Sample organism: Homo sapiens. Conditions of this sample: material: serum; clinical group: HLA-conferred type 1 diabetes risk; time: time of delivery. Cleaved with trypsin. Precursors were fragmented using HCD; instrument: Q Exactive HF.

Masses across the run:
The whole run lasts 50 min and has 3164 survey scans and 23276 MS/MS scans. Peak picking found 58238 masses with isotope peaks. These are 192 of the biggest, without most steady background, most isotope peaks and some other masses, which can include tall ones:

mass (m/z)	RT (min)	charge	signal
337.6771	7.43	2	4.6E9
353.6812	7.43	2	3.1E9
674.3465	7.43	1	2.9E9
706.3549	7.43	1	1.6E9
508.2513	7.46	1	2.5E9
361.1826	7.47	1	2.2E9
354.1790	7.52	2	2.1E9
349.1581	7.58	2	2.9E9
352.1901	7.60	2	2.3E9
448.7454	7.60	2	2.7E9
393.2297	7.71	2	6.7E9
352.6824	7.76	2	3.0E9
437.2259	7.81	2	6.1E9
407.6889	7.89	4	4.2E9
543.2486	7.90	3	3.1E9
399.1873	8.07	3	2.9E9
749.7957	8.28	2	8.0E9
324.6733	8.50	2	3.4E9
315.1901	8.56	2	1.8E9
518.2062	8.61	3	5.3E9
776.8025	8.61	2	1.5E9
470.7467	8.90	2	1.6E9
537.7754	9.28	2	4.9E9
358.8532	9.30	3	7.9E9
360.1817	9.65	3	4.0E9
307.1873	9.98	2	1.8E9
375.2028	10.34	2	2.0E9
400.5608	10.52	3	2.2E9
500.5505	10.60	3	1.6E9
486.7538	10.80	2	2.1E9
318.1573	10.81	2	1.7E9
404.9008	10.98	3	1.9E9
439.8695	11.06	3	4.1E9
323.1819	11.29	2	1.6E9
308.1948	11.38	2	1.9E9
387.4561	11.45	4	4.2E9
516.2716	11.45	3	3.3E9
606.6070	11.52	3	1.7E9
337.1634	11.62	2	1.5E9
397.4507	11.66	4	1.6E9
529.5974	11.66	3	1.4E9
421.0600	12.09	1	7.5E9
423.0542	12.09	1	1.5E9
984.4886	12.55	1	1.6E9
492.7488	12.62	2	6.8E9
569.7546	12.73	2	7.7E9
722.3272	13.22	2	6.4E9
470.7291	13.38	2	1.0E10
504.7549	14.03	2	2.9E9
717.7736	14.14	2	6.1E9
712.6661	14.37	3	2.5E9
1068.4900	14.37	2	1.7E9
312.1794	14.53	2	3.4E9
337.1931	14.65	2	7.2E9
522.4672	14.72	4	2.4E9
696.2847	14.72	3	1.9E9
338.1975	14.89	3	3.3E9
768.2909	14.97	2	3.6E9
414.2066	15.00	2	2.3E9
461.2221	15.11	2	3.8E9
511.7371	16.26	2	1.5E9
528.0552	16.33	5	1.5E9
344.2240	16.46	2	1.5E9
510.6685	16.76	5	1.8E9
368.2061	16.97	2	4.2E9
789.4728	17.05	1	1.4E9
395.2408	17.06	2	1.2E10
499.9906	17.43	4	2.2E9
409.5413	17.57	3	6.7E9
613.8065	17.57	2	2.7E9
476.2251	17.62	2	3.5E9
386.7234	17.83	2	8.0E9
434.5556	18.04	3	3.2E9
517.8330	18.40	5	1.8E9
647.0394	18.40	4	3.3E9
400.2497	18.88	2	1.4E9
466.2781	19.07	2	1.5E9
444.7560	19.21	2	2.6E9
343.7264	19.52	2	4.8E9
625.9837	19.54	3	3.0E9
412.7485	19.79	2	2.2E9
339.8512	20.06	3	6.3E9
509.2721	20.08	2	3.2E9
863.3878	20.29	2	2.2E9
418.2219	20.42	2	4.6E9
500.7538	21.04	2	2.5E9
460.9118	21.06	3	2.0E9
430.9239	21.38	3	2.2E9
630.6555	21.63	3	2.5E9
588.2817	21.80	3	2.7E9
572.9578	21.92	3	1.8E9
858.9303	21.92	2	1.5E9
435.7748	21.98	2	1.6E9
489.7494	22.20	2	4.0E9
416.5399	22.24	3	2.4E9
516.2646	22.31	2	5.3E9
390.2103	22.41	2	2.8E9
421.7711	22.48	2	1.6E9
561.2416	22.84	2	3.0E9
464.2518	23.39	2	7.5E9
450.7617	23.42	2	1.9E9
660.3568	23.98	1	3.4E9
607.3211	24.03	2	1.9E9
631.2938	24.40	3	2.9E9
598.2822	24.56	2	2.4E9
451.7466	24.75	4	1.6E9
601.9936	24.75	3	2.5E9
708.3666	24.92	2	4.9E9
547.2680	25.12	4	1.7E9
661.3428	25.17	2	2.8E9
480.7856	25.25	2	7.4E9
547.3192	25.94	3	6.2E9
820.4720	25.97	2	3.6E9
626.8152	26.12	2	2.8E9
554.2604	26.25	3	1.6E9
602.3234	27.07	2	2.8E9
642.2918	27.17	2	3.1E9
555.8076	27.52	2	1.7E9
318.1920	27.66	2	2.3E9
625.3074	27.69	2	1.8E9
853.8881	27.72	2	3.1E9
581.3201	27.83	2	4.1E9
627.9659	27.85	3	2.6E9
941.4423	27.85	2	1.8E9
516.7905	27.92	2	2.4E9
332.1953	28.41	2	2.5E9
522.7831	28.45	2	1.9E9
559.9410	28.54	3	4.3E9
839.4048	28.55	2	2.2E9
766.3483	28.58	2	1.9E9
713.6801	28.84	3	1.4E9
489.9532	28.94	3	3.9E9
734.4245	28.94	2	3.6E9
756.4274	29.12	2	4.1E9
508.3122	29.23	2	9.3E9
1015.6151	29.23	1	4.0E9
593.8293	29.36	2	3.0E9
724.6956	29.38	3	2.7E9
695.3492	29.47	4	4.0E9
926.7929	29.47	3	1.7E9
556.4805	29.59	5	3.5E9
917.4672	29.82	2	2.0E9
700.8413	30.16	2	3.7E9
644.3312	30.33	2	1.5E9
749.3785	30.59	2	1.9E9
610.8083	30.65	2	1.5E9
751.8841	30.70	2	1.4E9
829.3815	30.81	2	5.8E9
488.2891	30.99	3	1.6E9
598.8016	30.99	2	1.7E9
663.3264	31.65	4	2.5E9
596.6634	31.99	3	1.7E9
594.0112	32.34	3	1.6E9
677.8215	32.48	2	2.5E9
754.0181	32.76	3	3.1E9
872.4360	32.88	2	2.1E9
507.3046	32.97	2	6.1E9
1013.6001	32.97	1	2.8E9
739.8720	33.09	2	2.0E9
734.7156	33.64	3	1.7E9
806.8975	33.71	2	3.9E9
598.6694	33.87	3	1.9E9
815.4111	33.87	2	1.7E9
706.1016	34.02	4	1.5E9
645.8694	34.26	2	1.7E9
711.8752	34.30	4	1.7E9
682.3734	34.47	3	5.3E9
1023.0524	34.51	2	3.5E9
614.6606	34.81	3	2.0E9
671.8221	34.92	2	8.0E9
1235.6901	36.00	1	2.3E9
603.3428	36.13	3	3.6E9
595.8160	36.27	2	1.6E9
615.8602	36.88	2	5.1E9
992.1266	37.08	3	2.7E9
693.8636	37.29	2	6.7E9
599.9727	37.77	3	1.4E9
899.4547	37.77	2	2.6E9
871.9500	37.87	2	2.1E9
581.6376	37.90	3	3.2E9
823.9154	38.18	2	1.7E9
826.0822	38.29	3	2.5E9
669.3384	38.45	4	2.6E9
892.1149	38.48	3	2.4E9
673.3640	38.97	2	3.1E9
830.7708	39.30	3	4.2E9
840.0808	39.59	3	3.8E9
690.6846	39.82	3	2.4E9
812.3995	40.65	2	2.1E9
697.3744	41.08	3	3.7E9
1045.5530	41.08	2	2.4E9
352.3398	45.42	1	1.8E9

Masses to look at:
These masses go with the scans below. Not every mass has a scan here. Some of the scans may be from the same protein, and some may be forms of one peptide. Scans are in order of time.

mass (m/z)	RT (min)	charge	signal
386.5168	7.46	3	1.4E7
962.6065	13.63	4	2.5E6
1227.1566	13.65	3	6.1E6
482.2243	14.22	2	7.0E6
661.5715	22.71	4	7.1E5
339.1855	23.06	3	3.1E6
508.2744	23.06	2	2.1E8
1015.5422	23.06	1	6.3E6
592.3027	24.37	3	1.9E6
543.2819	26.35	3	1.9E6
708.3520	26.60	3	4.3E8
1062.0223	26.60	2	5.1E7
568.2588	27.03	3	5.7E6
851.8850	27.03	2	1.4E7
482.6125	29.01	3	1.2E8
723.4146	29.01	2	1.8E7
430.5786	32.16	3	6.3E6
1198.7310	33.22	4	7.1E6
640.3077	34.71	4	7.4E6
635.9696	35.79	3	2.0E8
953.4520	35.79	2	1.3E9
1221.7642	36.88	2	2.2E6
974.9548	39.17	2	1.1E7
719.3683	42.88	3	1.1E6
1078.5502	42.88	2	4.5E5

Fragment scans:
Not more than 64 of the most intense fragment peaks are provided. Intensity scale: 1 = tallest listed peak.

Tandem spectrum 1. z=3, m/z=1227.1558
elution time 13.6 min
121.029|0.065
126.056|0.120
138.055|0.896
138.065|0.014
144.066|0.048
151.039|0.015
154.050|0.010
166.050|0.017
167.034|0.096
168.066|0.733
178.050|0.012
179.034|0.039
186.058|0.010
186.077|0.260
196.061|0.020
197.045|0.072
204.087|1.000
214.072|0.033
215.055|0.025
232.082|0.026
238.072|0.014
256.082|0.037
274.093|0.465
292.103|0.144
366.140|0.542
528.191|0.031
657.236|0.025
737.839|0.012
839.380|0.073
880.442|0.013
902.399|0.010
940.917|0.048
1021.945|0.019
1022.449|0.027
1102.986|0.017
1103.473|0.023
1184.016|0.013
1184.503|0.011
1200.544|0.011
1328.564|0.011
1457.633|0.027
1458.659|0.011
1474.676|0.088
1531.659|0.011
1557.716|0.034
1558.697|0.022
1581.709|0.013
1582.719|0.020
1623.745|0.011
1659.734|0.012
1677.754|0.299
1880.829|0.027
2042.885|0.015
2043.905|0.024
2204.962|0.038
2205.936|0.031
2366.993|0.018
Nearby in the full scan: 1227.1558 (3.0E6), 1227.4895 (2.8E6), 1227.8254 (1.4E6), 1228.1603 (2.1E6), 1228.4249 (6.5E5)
Fragment matches: nothing assigned
Peptide matches: unidentified

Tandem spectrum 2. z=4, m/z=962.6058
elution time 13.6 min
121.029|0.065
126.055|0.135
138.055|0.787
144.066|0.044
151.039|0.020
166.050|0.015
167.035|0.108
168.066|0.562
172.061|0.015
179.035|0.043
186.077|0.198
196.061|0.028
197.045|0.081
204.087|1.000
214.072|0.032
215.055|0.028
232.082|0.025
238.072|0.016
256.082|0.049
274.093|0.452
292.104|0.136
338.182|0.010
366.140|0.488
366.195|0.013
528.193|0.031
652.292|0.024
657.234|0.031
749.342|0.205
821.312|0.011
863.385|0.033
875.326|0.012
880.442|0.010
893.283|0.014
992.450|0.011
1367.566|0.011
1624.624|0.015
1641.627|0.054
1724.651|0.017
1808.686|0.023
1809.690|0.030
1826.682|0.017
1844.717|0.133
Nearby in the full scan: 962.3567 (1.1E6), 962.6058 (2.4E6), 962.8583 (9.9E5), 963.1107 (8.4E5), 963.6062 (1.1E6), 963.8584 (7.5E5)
Fragment matches:
y_2 +YR 338.18
y_5 +PGC(+57.02) 652.29
y_6 +P 749.34
y_7 +N 863.39
y_11 1367.57
b_7 893.28
HexNAc fragment 138.06
HexNAc fragment 144.07
HexNAc-2H2O 168.07
HexNAc-H2O 186.08
HexNAc 204.09
NeuAc-H2O 274.09
NeuAc 292.10
HexHexNAc 366.14
Hex2HexNAc 528.19
HexHexNAcNeuAc 657.23
Y0^2 821.31
Y0 1641.63
Y1 1844.72
Peptide matches:
1. N(+2204.77)C(+57.02)C(+57.02)NTENPPGC(+57.02)YR as its M+1 isotope (prob. 0.90)
Protein: Afamin (AFM, P43652)

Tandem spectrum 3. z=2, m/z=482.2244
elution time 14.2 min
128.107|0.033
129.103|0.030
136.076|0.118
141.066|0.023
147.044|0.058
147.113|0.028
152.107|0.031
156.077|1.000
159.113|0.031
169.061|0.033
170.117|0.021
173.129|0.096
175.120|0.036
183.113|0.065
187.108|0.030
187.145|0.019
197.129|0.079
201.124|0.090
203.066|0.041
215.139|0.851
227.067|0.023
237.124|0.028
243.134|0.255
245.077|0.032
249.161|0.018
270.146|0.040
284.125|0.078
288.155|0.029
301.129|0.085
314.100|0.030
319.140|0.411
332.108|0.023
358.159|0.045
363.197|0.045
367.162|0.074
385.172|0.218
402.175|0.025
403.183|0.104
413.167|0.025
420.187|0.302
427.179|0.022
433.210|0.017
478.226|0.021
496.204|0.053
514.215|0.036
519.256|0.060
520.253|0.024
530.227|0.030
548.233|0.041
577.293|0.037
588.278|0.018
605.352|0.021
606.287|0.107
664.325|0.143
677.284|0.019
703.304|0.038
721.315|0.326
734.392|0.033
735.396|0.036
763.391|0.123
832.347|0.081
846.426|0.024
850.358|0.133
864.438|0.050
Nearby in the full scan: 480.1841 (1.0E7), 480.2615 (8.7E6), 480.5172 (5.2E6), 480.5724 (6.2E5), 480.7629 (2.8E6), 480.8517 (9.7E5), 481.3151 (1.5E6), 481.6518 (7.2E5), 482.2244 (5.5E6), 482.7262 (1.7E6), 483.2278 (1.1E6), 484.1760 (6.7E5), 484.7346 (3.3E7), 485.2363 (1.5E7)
Fragment matches:
y_1 +H 156.08
y_2 +Y 319.14
y_3 +T 420.19
y_4 +V 519.26
y_5 +S 606.29
y_6 +D 721.32
y_7 +E 850.36
b_2 +LE 243.13
b_3 +D 358.16
y_2-18 301.13
y_3-18 402.18
y_5-18 588.28
y_6-18 703.30
y_7-18 832.35
b_4-18 427.18
a_2 215.14
SV-28 internal 159.11
VT-28 internal 173.13
VT-18 internal 183.11
SV internal 187.11
VT internal 201.12
DS internal 203.07
ED-18 internal 227.07
ED internal 245.08
SVT-18 internal 270.15
SVT internal 288.16
EDS-18 internal 314.10
EDS internal 332.11
DSVT internal 403.18
immonium Y 136.08
Peptide matches:
1. LEDSVTYH (prob. 0.99)
Protein: Complement factor B (CFB, P00751)

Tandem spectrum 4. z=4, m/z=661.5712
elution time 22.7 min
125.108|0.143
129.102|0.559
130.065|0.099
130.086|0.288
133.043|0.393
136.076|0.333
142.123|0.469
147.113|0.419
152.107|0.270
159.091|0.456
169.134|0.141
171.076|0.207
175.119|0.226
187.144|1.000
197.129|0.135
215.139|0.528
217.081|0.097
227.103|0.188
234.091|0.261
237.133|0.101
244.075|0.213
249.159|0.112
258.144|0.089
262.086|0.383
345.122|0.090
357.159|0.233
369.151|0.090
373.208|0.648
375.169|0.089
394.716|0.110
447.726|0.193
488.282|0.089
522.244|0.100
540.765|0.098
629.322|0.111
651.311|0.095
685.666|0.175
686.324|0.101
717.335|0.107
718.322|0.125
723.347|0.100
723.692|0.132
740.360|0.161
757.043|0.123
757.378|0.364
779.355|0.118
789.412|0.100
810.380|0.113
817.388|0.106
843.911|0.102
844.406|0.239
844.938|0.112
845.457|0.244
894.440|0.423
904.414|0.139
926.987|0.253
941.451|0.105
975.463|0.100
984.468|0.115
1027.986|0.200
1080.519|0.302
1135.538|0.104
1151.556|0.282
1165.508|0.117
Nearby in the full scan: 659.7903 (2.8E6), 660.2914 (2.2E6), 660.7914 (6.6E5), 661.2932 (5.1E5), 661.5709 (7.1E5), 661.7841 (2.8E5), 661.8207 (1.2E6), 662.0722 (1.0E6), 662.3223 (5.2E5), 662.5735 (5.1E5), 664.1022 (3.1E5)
Fragment matches: nothing assigned
Peptide matches: no confident match

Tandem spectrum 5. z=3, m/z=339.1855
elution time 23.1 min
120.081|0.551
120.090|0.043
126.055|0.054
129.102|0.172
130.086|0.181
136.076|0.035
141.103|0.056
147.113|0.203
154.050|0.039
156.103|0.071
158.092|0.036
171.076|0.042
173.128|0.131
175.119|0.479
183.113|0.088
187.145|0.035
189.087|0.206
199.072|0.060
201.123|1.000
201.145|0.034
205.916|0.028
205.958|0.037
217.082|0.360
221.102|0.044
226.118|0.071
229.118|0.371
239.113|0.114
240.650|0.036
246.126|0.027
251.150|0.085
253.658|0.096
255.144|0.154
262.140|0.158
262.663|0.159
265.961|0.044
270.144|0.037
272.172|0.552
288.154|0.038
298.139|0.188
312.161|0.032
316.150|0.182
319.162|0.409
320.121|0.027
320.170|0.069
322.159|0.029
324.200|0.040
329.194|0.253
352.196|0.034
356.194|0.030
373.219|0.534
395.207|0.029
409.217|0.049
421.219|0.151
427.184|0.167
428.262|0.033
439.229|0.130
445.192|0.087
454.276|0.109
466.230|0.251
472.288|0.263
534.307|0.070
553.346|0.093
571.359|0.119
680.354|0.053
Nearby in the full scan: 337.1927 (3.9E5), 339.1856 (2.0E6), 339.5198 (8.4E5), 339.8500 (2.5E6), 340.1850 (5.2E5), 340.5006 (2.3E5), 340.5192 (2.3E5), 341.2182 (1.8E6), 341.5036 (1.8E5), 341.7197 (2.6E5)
Fragment matches:
y_1 +R 175.12
y_2 +P 272.17
y_3 +T 373.22
y_4 +V 472.29
y_5 +V 571.36
b_2 +DI 229.12
b_3 +S 316.15
b_4 +E 445.19
y_1-17 158.09
y_2-17 255.14
y_3-17 356.19
y_4-18 454.28
y_5-18 553.35
b_3-18 298.14
b_4-18 427.18
a_2 201.12
a_3 288.15
SE-28 internal 189.09
SE-18 internal 199.07
SE internal 217.08
Peptide matches:
1. DISEVVTPR (prob. 0.99)
Protein: Complement factor B (CFB, P00751)

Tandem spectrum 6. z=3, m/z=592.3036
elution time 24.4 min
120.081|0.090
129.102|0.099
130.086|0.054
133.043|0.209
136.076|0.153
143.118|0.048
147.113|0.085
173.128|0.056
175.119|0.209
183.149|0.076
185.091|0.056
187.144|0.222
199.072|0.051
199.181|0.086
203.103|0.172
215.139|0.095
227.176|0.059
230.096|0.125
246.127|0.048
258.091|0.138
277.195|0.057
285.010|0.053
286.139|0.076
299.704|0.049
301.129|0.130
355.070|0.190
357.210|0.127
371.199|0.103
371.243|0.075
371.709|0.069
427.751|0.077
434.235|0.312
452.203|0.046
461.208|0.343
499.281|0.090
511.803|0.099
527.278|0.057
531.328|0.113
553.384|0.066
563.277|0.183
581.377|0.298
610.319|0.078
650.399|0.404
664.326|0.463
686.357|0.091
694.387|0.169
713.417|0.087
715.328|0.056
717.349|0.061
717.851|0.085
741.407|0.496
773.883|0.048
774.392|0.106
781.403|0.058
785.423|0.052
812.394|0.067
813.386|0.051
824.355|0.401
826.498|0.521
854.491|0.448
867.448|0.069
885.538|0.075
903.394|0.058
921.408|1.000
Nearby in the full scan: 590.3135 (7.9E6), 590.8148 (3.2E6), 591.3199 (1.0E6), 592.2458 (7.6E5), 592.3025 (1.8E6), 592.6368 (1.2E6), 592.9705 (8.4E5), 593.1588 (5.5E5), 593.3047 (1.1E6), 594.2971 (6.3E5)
Fragment matches:
y_1 +R 175.12
y_4 +GTT 434.24
y_5 +E 563.28
y_6 +T 664.33
y_7 +C(+57.02) 824.36
y_8 +P 921.41
y_8^2 461.21
b_2 +TI 215.14
b_3 +R 371.24
b_5 +PI 581.38
b_6 +C(+57.02) 741.41
b_7 +L 854.49
b_7^2 427.75
y_8-18 903.39
y_8-18^2 452.20
a_2 187.14
a_5 553.38
a_6 713.42
a_7 826.50
TT-18 internal 185.09
TT internal 203.10
PC(+57.02)-28 internal 230.10
PC(+57.02) internal 258.09
RPIC(+57.02) internal 527.28
immonium C(cam) 133.04
Peptide matches:
1. TIRPIC(+57.02)LPC(+57.02)TEGTTR (prob. 0.99)
Protein: Complement factor B (CFB, P00751)

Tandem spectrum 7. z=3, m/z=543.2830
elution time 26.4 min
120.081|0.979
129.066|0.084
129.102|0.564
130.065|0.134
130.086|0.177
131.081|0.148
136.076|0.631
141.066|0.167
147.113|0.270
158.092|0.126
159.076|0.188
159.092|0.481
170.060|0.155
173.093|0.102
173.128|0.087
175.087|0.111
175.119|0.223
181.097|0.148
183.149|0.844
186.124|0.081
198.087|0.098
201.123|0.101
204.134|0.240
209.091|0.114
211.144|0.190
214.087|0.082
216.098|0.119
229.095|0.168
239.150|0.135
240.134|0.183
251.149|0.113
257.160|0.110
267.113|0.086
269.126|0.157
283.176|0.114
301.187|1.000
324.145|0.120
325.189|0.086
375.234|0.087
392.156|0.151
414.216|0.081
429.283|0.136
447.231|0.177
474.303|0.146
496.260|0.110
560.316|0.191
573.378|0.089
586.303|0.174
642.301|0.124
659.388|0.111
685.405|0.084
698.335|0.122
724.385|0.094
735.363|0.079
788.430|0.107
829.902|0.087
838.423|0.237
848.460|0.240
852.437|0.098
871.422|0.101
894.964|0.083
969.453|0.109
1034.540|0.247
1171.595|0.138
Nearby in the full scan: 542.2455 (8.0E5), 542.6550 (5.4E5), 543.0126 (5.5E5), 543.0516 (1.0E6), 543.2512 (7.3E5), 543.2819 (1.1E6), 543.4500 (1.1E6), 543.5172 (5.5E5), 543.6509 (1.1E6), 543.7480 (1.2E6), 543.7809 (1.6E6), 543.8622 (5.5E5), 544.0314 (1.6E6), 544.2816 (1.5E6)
Fragment matches:
y_1 +R 175.12
y_4 +SNA 447.23
y_5 +I 560.32
y_6 +V 659.39
y_7 +E 788.43
b_6 496.26
b_7 +W(+15.99) 698.34
b_10 +AAE 969.45
y_1-17 158.09
immonium W 159.09
Peptide matches:
1. RGPGGAW(+15.99)AAEVISNAR (prob. 0.35)
Protein: Serum amyloid A-2 protein (SAA2, P0DJI9), if the peptide is right

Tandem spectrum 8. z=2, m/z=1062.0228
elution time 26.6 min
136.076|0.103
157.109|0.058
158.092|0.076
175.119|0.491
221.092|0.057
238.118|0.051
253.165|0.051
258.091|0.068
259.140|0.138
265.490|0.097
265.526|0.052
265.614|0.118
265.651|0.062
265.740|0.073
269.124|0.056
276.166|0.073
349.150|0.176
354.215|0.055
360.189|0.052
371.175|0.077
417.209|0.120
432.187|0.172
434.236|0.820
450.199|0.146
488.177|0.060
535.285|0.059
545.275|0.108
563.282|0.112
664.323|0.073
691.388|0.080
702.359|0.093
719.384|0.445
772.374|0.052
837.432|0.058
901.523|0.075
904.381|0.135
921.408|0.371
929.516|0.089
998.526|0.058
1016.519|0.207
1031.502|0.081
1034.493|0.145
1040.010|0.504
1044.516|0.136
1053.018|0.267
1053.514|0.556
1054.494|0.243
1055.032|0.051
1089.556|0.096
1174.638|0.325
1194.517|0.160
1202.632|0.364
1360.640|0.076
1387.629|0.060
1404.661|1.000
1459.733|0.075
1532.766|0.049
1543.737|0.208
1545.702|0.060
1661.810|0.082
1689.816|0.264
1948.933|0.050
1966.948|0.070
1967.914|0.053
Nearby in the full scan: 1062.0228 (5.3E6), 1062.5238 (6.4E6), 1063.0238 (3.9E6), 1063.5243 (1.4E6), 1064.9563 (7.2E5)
Compared with scan 6, this peptide measures about 348.14 Da heavier. The peaks in common include scan 6's y_1, y_4, y_6 and y_8. Moved by the same mass: that scan's b_2 to 563.28 (b_5 here), b_3 to 719.38 (b_6 here), b_5 to 929.52 (b_8 here), b_6 to 1089.56 (b_9 here), b_7 to 1202.63 (b_10 here).
Fragment matches:
y_1 +R 175.12
y_2 +T 276.17
y_4 +GT 434.24
y_6 +TE 664.32
y_8 +PC(+57.02) 921.41
y_9 +L 1034.49
y_10 +C(+57.02) 1194.52
y_12 +PI 1404.66
y_14^2 +IR 837.43
b_2 +YG 221.09
b_3 +Q 349.15
b_4 +T 450.20
b_5 +I 563.28
b_6 +R 719.38
b_8 +PI 929.52
b_9 +C(+57.02) 1089.56
b_9^2 545.28
b_10 +L 1202.63
b_12 +PC(+57.02) 1459.73
b_14 +TE 1689.82
b_17 +GTT 1948.93
y_1-18 157.11
y_1-17 158.09
y_2-17 259.14
y_3-17 360.19
y_4-17 417.21
y_8-17 904.38
y_12-17 1387.63
b_4-18 432.19
b_6-17 702.36
b_13-17 1543.74
b_13-17^2 772.37
a_5 535.29
a_6 691.39
a_8 901.52
a_10 1174.64
a_14 1661.81
prec-18^2 1053.02
prec-17^2 1053.51
PC(+57.02) internal 258.09
PIC(+57.02) internal 371.18
PC(+57.02)TE internal 488.18
immonium Y 136.08
Peptide matches:
1. YGQTIRPIC(+57.02)LPC(+57.02)TEGTTR (prob. 0.99)
Protein: Complement factor B (CFB, P00751)

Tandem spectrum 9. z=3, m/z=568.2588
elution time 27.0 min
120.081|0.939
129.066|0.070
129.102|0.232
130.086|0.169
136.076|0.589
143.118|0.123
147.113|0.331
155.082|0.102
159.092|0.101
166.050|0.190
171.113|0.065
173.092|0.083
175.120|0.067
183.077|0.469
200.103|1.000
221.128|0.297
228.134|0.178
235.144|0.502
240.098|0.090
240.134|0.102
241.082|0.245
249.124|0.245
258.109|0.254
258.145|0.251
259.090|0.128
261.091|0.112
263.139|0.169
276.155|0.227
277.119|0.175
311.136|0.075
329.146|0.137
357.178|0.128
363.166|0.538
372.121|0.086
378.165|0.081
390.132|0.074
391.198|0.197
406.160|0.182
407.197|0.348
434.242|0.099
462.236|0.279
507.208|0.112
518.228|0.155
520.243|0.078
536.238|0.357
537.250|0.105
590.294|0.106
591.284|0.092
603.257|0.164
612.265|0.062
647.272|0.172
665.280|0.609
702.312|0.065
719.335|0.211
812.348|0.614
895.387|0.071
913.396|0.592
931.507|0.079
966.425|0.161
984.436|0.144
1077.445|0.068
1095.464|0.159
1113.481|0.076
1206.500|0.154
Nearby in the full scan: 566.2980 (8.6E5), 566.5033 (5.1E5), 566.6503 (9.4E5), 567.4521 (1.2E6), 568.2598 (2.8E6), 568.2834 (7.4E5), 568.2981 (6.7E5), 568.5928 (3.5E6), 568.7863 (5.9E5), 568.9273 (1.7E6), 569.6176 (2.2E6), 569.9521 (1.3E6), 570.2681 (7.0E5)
Fragment matches:
y_1 +K 147.11
y_2 +E 276.16
y_3 +M 407.20
y_4 +E 536.24
y_5 +E 665.28
y_6 +F 812.35
y_7 +T 913.40
y_8 +A 984.44
y_9 +E 1113.48
b_2 +AQ 200.10
b_3 +Y 363.17
b_4 +V 462.24
b_5 +Q 590.29
b_6 +E 719.34
y_1-18 129.10
y_1-17 130.09
y_2-18 258.15
y_4-18 518.23
y_5-18 647.27
y_7-18 895.39
y_8-18 966.43
y_9-18 1095.46
y_10-18^2 612.27
b_2-17 183.08
b_6-17 702.31
a_4 434.24
AT-18 internal 155.08
AT internal 173.09
TF-28 internal 221.13
VQ internal 228.13
YV-28 internal 235.14
QE-18 internal 240.10
EE-18 internal 241.08
TF internal 249.12
QE internal 258.11
EE internal 259.09
EM internal 261.09
YV internal 263.14
FE internal 277.12
QEA-18 internal 311.14
QEA internal 329.15
VQE internal 357.18
EEM-18 internal 372.12
TFE internal 378.17
EEM internal 390.13
QYV internal 391.20
FEE internal 406.16
TFEE internal 507.21
YVQE internal 520.24
immonium F 120.08
immonium Y 136.08
Peptide matches:
1. AQYVQEATFEEMEK (prob. 0.99)
Protein: Afamin (AFM, P43652)

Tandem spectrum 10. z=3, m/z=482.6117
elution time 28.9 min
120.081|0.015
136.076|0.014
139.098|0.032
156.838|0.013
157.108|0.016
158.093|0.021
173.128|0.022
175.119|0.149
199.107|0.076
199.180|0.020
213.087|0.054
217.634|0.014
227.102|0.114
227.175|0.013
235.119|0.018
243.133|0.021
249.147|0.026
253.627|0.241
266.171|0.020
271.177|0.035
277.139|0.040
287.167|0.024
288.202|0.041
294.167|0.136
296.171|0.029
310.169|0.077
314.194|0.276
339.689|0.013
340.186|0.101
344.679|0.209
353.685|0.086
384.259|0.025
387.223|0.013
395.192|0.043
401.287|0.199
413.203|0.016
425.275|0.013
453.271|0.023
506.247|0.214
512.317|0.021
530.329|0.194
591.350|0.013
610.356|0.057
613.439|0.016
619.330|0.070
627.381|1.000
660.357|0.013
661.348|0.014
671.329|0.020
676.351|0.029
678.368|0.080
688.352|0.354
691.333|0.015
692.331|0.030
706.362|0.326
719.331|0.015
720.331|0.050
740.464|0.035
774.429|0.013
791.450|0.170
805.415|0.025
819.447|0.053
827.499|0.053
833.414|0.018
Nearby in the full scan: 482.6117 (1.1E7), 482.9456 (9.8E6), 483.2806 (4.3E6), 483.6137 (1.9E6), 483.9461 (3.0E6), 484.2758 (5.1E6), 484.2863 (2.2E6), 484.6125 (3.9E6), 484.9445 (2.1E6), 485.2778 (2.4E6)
Fragment matches:
y_1 +R 175.12
y_2 +L 288.20
y_3 +L 401.29
y_4 +E 530.33
y_5 +P 627.38
y_5^2 314.19
y_6 +I 740.46
y_7 +S 827.50
b_2 +RH 294.17
b_4 +PD 506.25
b_4^2 253.63
b_5 +L 619.33
b_5^2 310.17
b_6 +S 706.36
b_6^2 353.69
b_7 +I 819.45
y_1-18 157.11
y_1-17 158.09
y_2-17 271.18
y_3-17 384.26
y_4-18 512.32
y_5-17 610.36
b_2-17 277.14
b_6-18 688.35
b_6-18^2 344.68
a_2 266.17
a_6 678.37
a_7 791.45
PE-28 internal 199.11
LL-28 internal 199.18
PD internal 213.09
PE internal 227.10
LL internal 227.18
HP internal 235.12
EL internal 243.13
IPE internal 340.19
PDLS internal 413.20
IPEL internal 453.27
Peptide matches:
1. RHPDLSIPELLR (prob. 0.99)
Protein: Afamin (AFM, P43652)

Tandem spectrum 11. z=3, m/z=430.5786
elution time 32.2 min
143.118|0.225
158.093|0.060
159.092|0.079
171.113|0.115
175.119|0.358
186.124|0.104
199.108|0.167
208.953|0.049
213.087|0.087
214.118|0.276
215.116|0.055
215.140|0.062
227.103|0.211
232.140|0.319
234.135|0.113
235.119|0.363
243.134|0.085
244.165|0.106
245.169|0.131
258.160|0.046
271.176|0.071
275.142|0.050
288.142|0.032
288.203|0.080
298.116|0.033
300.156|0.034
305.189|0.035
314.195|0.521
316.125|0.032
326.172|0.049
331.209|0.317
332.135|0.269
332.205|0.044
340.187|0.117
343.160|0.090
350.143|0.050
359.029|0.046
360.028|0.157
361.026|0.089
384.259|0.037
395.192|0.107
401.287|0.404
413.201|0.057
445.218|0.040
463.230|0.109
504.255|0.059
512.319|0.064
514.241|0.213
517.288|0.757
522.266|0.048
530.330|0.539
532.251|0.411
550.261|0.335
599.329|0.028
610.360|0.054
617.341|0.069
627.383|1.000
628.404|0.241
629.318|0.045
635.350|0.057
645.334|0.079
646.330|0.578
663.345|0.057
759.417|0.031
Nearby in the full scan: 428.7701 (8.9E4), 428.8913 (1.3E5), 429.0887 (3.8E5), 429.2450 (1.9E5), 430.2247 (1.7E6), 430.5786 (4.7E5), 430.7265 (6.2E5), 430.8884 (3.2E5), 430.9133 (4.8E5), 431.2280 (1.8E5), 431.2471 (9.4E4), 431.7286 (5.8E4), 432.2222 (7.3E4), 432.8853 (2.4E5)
Relative to scan 10, this peptide measures about 156.10 Da lighter. Recurring here: scan 10's y_1, y_2, y_3, y_4, y_5 and y_5^2. Shifted by that mass: scan 10's b_4 to 350.14 (b_3 here), b_5 to 463.23 (b_4 here), b_6 to 550.26 (b_5 here), b_7 to 663.35 (b_6 here).
Fragment matches:
y_1 +R 175.12
y_2 +L 288.20
y_3 +L 401.29
y_4 +E 530.33
y_5 +P 627.38
y_5^2 314.20
b_2 +HP 235.12
b_3 +D 350.14
b_4 +L 463.23
b_5 +S 550.26
b_6 +I 663.35
y_1-17 158.09
y_2-17 271.18
y_3-17 384.26
y_4-18 512.32
y_5-17 610.36
y_5-18^2 305.19
b_3-18 332.14
b_5-18 532.25
b_6-18 645.33
a_5 522.27
a_6 635.35
PE-28 internal 199.11
PD internal 213.09
EL-28 internal 215.14
PE internal 227.10
EL internal 243.13
PDL internal 326.17
IPE internal 340.19
PDLS internal 413.20
Peptide matches:
1. HPDLSIPELLR (prob. 0.99)
Protein: Afamin (AFM, P43652)

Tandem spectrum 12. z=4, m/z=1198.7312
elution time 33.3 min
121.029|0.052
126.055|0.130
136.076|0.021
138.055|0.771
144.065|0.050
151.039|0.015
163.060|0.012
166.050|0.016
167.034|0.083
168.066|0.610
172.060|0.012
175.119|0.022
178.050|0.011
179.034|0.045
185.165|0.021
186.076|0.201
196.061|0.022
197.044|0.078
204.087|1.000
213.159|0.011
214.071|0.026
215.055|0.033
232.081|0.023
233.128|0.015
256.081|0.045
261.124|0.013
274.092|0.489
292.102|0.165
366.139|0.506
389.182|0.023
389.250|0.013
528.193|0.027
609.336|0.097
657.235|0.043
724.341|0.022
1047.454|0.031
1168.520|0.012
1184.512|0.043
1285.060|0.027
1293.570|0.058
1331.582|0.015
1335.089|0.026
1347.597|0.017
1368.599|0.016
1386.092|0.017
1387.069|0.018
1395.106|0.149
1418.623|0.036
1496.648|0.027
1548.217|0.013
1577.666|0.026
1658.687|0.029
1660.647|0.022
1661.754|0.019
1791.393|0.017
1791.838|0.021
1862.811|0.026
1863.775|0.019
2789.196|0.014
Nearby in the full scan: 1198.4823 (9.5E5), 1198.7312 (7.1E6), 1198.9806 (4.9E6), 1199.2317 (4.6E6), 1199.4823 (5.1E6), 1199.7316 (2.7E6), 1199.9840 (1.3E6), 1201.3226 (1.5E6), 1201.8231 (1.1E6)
Fragment matches:
y_1 +R 175.12
y_3 +TL 389.25
y_5 +GY 609.34
y_8 +C(+57.02)YD 1047.45
y_9 +H 1184.51
y_10 +F 1331.58
y_11 +S 1418.62
y_15 1862.81
b_10 1168.52
HexNAc fragment 138.06
HexNAc fragment 144.07
HexNAc-2H2O 168.07
HexNAc-H2O 186.08
HexNAc 204.09
NeuAc-H2O 274.09
NeuAc 292.10
HexHexNAc 366.14
Hex2HexNAc 528.19
HexHexNAcNeuAc 657.24
Y0^2 1293.57
Y1^2 1395.11
Y2^2 1496.65
Y3^2 1577.67
Y4^2 1658.69
Y1 2789.20
PY-28 internal 233.13
PY internal 261.12
immonium Y 136.08
Peptide matches:
1. SPYYN(+2204.77)VSDEISFHC(+57.02)YDGYTLR as its M+1 isotope (prob. 0.90)
Protein: Complement factor B (CFB, P00751)

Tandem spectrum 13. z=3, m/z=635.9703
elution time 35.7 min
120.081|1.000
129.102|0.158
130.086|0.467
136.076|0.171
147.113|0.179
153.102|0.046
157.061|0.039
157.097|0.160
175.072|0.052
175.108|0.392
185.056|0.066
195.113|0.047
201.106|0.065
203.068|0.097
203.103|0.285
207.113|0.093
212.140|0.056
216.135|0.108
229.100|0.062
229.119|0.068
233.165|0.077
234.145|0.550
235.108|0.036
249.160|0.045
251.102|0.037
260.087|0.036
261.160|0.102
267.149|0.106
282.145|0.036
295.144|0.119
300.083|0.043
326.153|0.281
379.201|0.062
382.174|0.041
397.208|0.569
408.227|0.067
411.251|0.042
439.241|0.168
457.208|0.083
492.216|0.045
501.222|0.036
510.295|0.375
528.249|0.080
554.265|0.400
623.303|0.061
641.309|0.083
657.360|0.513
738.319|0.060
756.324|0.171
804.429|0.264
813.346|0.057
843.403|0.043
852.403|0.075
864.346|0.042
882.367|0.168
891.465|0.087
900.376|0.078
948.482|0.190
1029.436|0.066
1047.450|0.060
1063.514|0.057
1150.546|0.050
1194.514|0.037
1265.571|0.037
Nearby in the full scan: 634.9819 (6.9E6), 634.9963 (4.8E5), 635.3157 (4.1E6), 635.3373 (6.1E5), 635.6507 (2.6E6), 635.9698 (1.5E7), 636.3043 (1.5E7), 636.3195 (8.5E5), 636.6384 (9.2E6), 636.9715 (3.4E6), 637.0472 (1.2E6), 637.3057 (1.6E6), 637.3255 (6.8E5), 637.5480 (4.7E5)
Fragment matches:
y_1 +K 147.11
y_2 +S 234.15
y_4 +LY 510.30
y_5 +F 657.36
y_6 +F 804.43
y_7 +S 891.47
y_8 +G 948.48
y_9 +D 1063.51
y_10 +S 1150.55
y_11 +D 1265.57
y_15^2 852.40
b_2 +TT 203.10
b_4 +PP 397.21
b_5 +M 528.25
y_1-18 129.10
y_1-17 130.09
y_2-18 216.14
b_3-18 282.15
b_4-18 379.20
a_2 175.11
DS-28 internal 175.07
DS-18 internal 185.06
PP internal 195.11
PM-28 internal 201.11
DS internal 203.07
SF-28 internal 207.11
PM internal 229.10
LD internal 229.12
FL-28 internal 233.17
SF internal 235.11
YS internal 251.10
SDG internal 260.09
FL internal 261.16
FF-28 internal 267.15
FF internal 295.14
PPM internal 326.15
SFF internal 382.17
FFL internal 408.23
PPML internal 439.24
PPMLD internal 554.27
immonium F 120.08
immonium Y 136.08
Peptide matches:
1. TTPPMLDSDGSFFLYSK (prob. 0.99)
Protein: Immunoglobulin heavy constant gamma 2 (IGHG2, P01859) (or a close relative)

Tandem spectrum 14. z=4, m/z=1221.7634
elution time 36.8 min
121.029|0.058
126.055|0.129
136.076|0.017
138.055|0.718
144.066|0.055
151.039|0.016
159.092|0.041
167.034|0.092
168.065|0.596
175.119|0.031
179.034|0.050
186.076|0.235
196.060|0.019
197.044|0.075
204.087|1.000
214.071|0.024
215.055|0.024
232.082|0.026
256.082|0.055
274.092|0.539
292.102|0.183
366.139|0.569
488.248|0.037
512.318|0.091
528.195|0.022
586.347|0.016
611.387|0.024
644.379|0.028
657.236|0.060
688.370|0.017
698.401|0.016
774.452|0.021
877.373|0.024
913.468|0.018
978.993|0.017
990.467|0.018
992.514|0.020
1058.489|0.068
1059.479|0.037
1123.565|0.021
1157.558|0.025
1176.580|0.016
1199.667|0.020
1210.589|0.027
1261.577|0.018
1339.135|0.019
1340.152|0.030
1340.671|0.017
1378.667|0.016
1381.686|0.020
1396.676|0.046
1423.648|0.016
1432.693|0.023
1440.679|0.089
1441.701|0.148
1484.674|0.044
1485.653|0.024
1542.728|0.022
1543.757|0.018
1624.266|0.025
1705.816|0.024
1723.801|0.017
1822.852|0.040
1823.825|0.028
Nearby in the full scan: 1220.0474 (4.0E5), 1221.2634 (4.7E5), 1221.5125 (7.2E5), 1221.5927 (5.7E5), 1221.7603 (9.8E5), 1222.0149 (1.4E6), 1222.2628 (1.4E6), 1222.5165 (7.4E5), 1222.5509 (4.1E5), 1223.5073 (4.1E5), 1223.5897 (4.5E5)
Fragment matches:
y_1 +R 175.12
b_5 512.32
b_6 +V 611.39
b_7 +Y 774.45
b_9 +SM 992.51
b_10 +M 1123.57
b_11 +S 1210.59
b_12 +W 1396.68
b_15 +PDD 1723.80
b_16 +V 1822.85
b_9-17^2 488.25
b_12-18 1378.67
HexNAc fragment 138.06
HexNAc fragment 144.07
HexNAc-2H2O 168.07
HexNAc-H2O 186.08
HexNAc 204.09
NeuAc-H2O 274.09
NeuAc 292.10
HexHexNAc 366.14
Hex2HexNAc 528.20
HexHexNAcNeuAc 657.24
Y0^2 1339.14
Y1^2 1440.68
immonium Y 136.08
immonium W 159.09
Peptide matches:
1. KALQAVYSMMSWPDDVPPEGWN(+2204.77)R as its M+2 isotope (prob. 0.90)
Protein: Complement factor B (CFB, P00751)

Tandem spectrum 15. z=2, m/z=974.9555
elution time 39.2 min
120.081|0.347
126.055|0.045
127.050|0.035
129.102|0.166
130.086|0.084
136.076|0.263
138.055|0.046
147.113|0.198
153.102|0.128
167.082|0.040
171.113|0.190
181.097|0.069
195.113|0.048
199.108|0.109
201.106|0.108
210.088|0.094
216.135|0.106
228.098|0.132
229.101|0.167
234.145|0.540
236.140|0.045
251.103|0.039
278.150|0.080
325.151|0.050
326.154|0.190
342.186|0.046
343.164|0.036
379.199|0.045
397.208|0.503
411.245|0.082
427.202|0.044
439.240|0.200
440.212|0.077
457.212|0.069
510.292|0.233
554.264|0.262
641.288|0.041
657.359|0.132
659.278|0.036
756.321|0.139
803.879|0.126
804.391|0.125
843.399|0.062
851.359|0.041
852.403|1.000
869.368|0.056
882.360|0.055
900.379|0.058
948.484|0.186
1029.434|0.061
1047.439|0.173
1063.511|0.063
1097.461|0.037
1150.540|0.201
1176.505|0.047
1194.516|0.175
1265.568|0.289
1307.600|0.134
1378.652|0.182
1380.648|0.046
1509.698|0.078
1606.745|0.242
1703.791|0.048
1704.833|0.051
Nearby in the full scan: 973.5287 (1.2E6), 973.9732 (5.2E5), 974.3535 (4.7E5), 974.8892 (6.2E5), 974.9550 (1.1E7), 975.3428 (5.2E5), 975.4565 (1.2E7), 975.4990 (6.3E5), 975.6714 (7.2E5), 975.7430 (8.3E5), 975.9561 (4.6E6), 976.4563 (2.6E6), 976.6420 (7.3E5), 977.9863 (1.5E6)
Relative to scan 13, this peptide measures about 43.01 Da heavier. Recurring here: that scan's y_2, y_4, y_5, y_8, y_9, y_10, y_11 and y_15^2. Shifted by that mass: scan 13's b_4 to 440.21.
Fragment matches:
y_1 +K 147.11
y_2 +S 234.15
y_3 +Y 397.21
y_4 +L 510.29
y_5 +F 657.36
y_8 +GSF 948.48
y_9 +D 1063.51
y_10 +S 1150.54
y_11 +D 1265.57
y_12 +L 1378.65
y_13 +M 1509.70
y_14 +P 1606.75
y_14^2 803.88
y_15 +P 1703.79
y_15^2 852.40
b_3 +(+43.01)-TTP 343.16
b_4 +P 440.21
y_1-18 129.10
y_1-17 130.09
y_2-18 216.14
y_3-18 379.20
y_15-18^2 843.40
b_2-18 228.10
b_3-18 325.15
TP-28 internal 171.11
TP-18 internal 181.10
PP internal 195.11
TP internal 199.11
PM-28 internal 201.11
PM internal 229.10
YS internal 251.10
PPM internal 326.15
PML internal 342.19
TPPM internal 427.20
PPML internal 439.24
PMLD internal 457.21
PPMLD internal 554.26
immonium F 120.08
immonium Y 136.08
Peptide matches:
1. (+43.01)-TTPPMLDSDGSFFLYSK (prob. 0.80)
Protein: Immunoglobulin heavy constant gamma 2 (IGHG2, P01859) (or a close relative), if the peptide is right

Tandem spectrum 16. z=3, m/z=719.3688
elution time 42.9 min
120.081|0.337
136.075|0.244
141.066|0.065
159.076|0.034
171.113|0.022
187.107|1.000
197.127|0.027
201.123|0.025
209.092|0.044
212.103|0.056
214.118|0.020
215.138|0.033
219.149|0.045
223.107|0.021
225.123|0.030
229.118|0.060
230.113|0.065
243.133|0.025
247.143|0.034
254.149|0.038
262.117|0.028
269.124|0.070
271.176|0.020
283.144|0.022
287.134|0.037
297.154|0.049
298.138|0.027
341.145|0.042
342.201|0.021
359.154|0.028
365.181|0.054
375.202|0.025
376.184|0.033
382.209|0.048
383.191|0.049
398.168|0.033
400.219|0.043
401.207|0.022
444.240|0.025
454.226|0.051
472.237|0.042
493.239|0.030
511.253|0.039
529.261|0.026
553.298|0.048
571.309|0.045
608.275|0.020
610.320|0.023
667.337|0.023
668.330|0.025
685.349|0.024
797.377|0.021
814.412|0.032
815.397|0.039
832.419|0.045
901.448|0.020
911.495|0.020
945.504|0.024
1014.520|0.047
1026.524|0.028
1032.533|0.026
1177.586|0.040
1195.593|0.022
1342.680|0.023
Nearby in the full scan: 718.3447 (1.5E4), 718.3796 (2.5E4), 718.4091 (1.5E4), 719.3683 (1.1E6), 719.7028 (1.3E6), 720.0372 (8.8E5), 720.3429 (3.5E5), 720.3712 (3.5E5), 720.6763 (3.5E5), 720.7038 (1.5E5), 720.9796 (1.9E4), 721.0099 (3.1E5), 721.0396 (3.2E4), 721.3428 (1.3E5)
Fragment matches:
y_2 +PA 187.11
b_3 +AGT 230.11
b_4 +E 359.15
b_5 +L 472.24
b_6 +V 571.31
b_7 +N 685.35
b_8 +F 832.42
b_9 +L 945.50
b_10 +S 1032.53
b_11 +Y 1195.59
b_12 +F 1342.68
y_3-18 297.15
y_3-17 298.14
b_3-18 212.10
b_4-18 341.15
b_5-18 454.23
b_6-18 553.30
b_7-18 667.34
b_7-17 668.33
b_8-18 814.41
b_8-17 815.40
b_10-18 1014.52
b_11-18 1177.59
GT-18 internal 141.07
GT internal 159.08
LG internal 171.11
LS internal 201.12
VN internal 214.12
EL-28 internal 215.14
FV-28 internal 219.15
EL-18 internal 225.12
VE internal 229.12
EL internal 243.13
FV internal 247.14
NF internal 262.12
GTQ-18 internal 269.12
GTQ internal 287.13
ELV internal 342.20
NFL internal 375.20
FVE internal 376.18
SYF internal 398.17
LGTQ internal 400.22
FLSY internal 511.25
immonium F 120.08
immonium Y 136.08
Peptide matches:
1. AGTELVNFLSYFVELGTQPA (prob. 0.99)
Protein: Apolipoprotein A-II (APOA2, P02652)

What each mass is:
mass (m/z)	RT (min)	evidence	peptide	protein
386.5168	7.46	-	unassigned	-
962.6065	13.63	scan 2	N(+2204.77)C(+57.02)C(+57.02)NTENPPGC(+57.02)YR as its M+1 isotope	AFM
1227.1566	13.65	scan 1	unassigned	-
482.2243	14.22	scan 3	LEDSVTYH	CFB
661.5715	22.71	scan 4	unassigned	-
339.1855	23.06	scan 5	DISEVVTPR	CFB
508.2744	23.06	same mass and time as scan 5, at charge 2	DISEVVTPR	CFB
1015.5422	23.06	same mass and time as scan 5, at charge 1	DISEVVTPR	CFB
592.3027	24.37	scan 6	TIRPIC(+57.02)LPC(+57.02)TEGTTR	CFB
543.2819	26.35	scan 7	RGPGGAW(+15.99)AAEVISNAR (only a guess)	SAA2, if the peptide is right
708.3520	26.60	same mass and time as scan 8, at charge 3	YGQTIRPIC(+57.02)LPC(+57.02)TEGTTR	CFB
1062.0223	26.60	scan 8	YGQTIRPIC(+57.02)LPC(+57.02)TEGTTR	CFB
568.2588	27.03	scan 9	AQYVQEATFEEMEK	AFM
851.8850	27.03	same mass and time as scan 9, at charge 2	AQYVQEATFEEMEK	AFM
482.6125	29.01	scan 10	RHPDLSIPELLR	AFM
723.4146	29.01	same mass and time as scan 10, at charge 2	RHPDLSIPELLR	AFM
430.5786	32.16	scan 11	HPDLSIPELLR	AFM
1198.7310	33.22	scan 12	SPYYN(+2204.77)VSDEISFHC(+57.02)YDGYTLR as its M+1 isotope	CFB
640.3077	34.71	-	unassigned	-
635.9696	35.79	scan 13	TTPPMLDSDGSFFLYSK	IGHG2 (or a close relative)
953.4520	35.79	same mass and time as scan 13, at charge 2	TTPPMLDSDGSFFLYSK	IGHG2 (or a close relative)
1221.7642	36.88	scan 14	KALQAVYSMMSWPDDVPPEGWN(+2204.77)R as its M+2 isotope	CFB
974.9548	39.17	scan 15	(+43.01)-TTPPMLDSDGSFFLYSK (uncertain)	IGHG2 (or a close relative), if the peptide is right
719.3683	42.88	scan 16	AGTELVNFLSYFVELGTQPA	APOA2
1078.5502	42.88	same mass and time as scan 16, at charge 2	AGTELVNFLSYFVELGTQPA	APOA2

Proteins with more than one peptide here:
- Scans 2, 9, 10 and 11: 4 peptides of Afamin (AFM, P43652). These scans cover residues 52-65, 361-372 and 383-395 of its 599 residues.
- Scans 3, 5, 6, 8, 12 and 14: 6 peptides of Complement factor B (CFB, P00751). These scans cover residues 118-138, 183-190, 357-379, 588-605 and 671-679 of its 764 residues.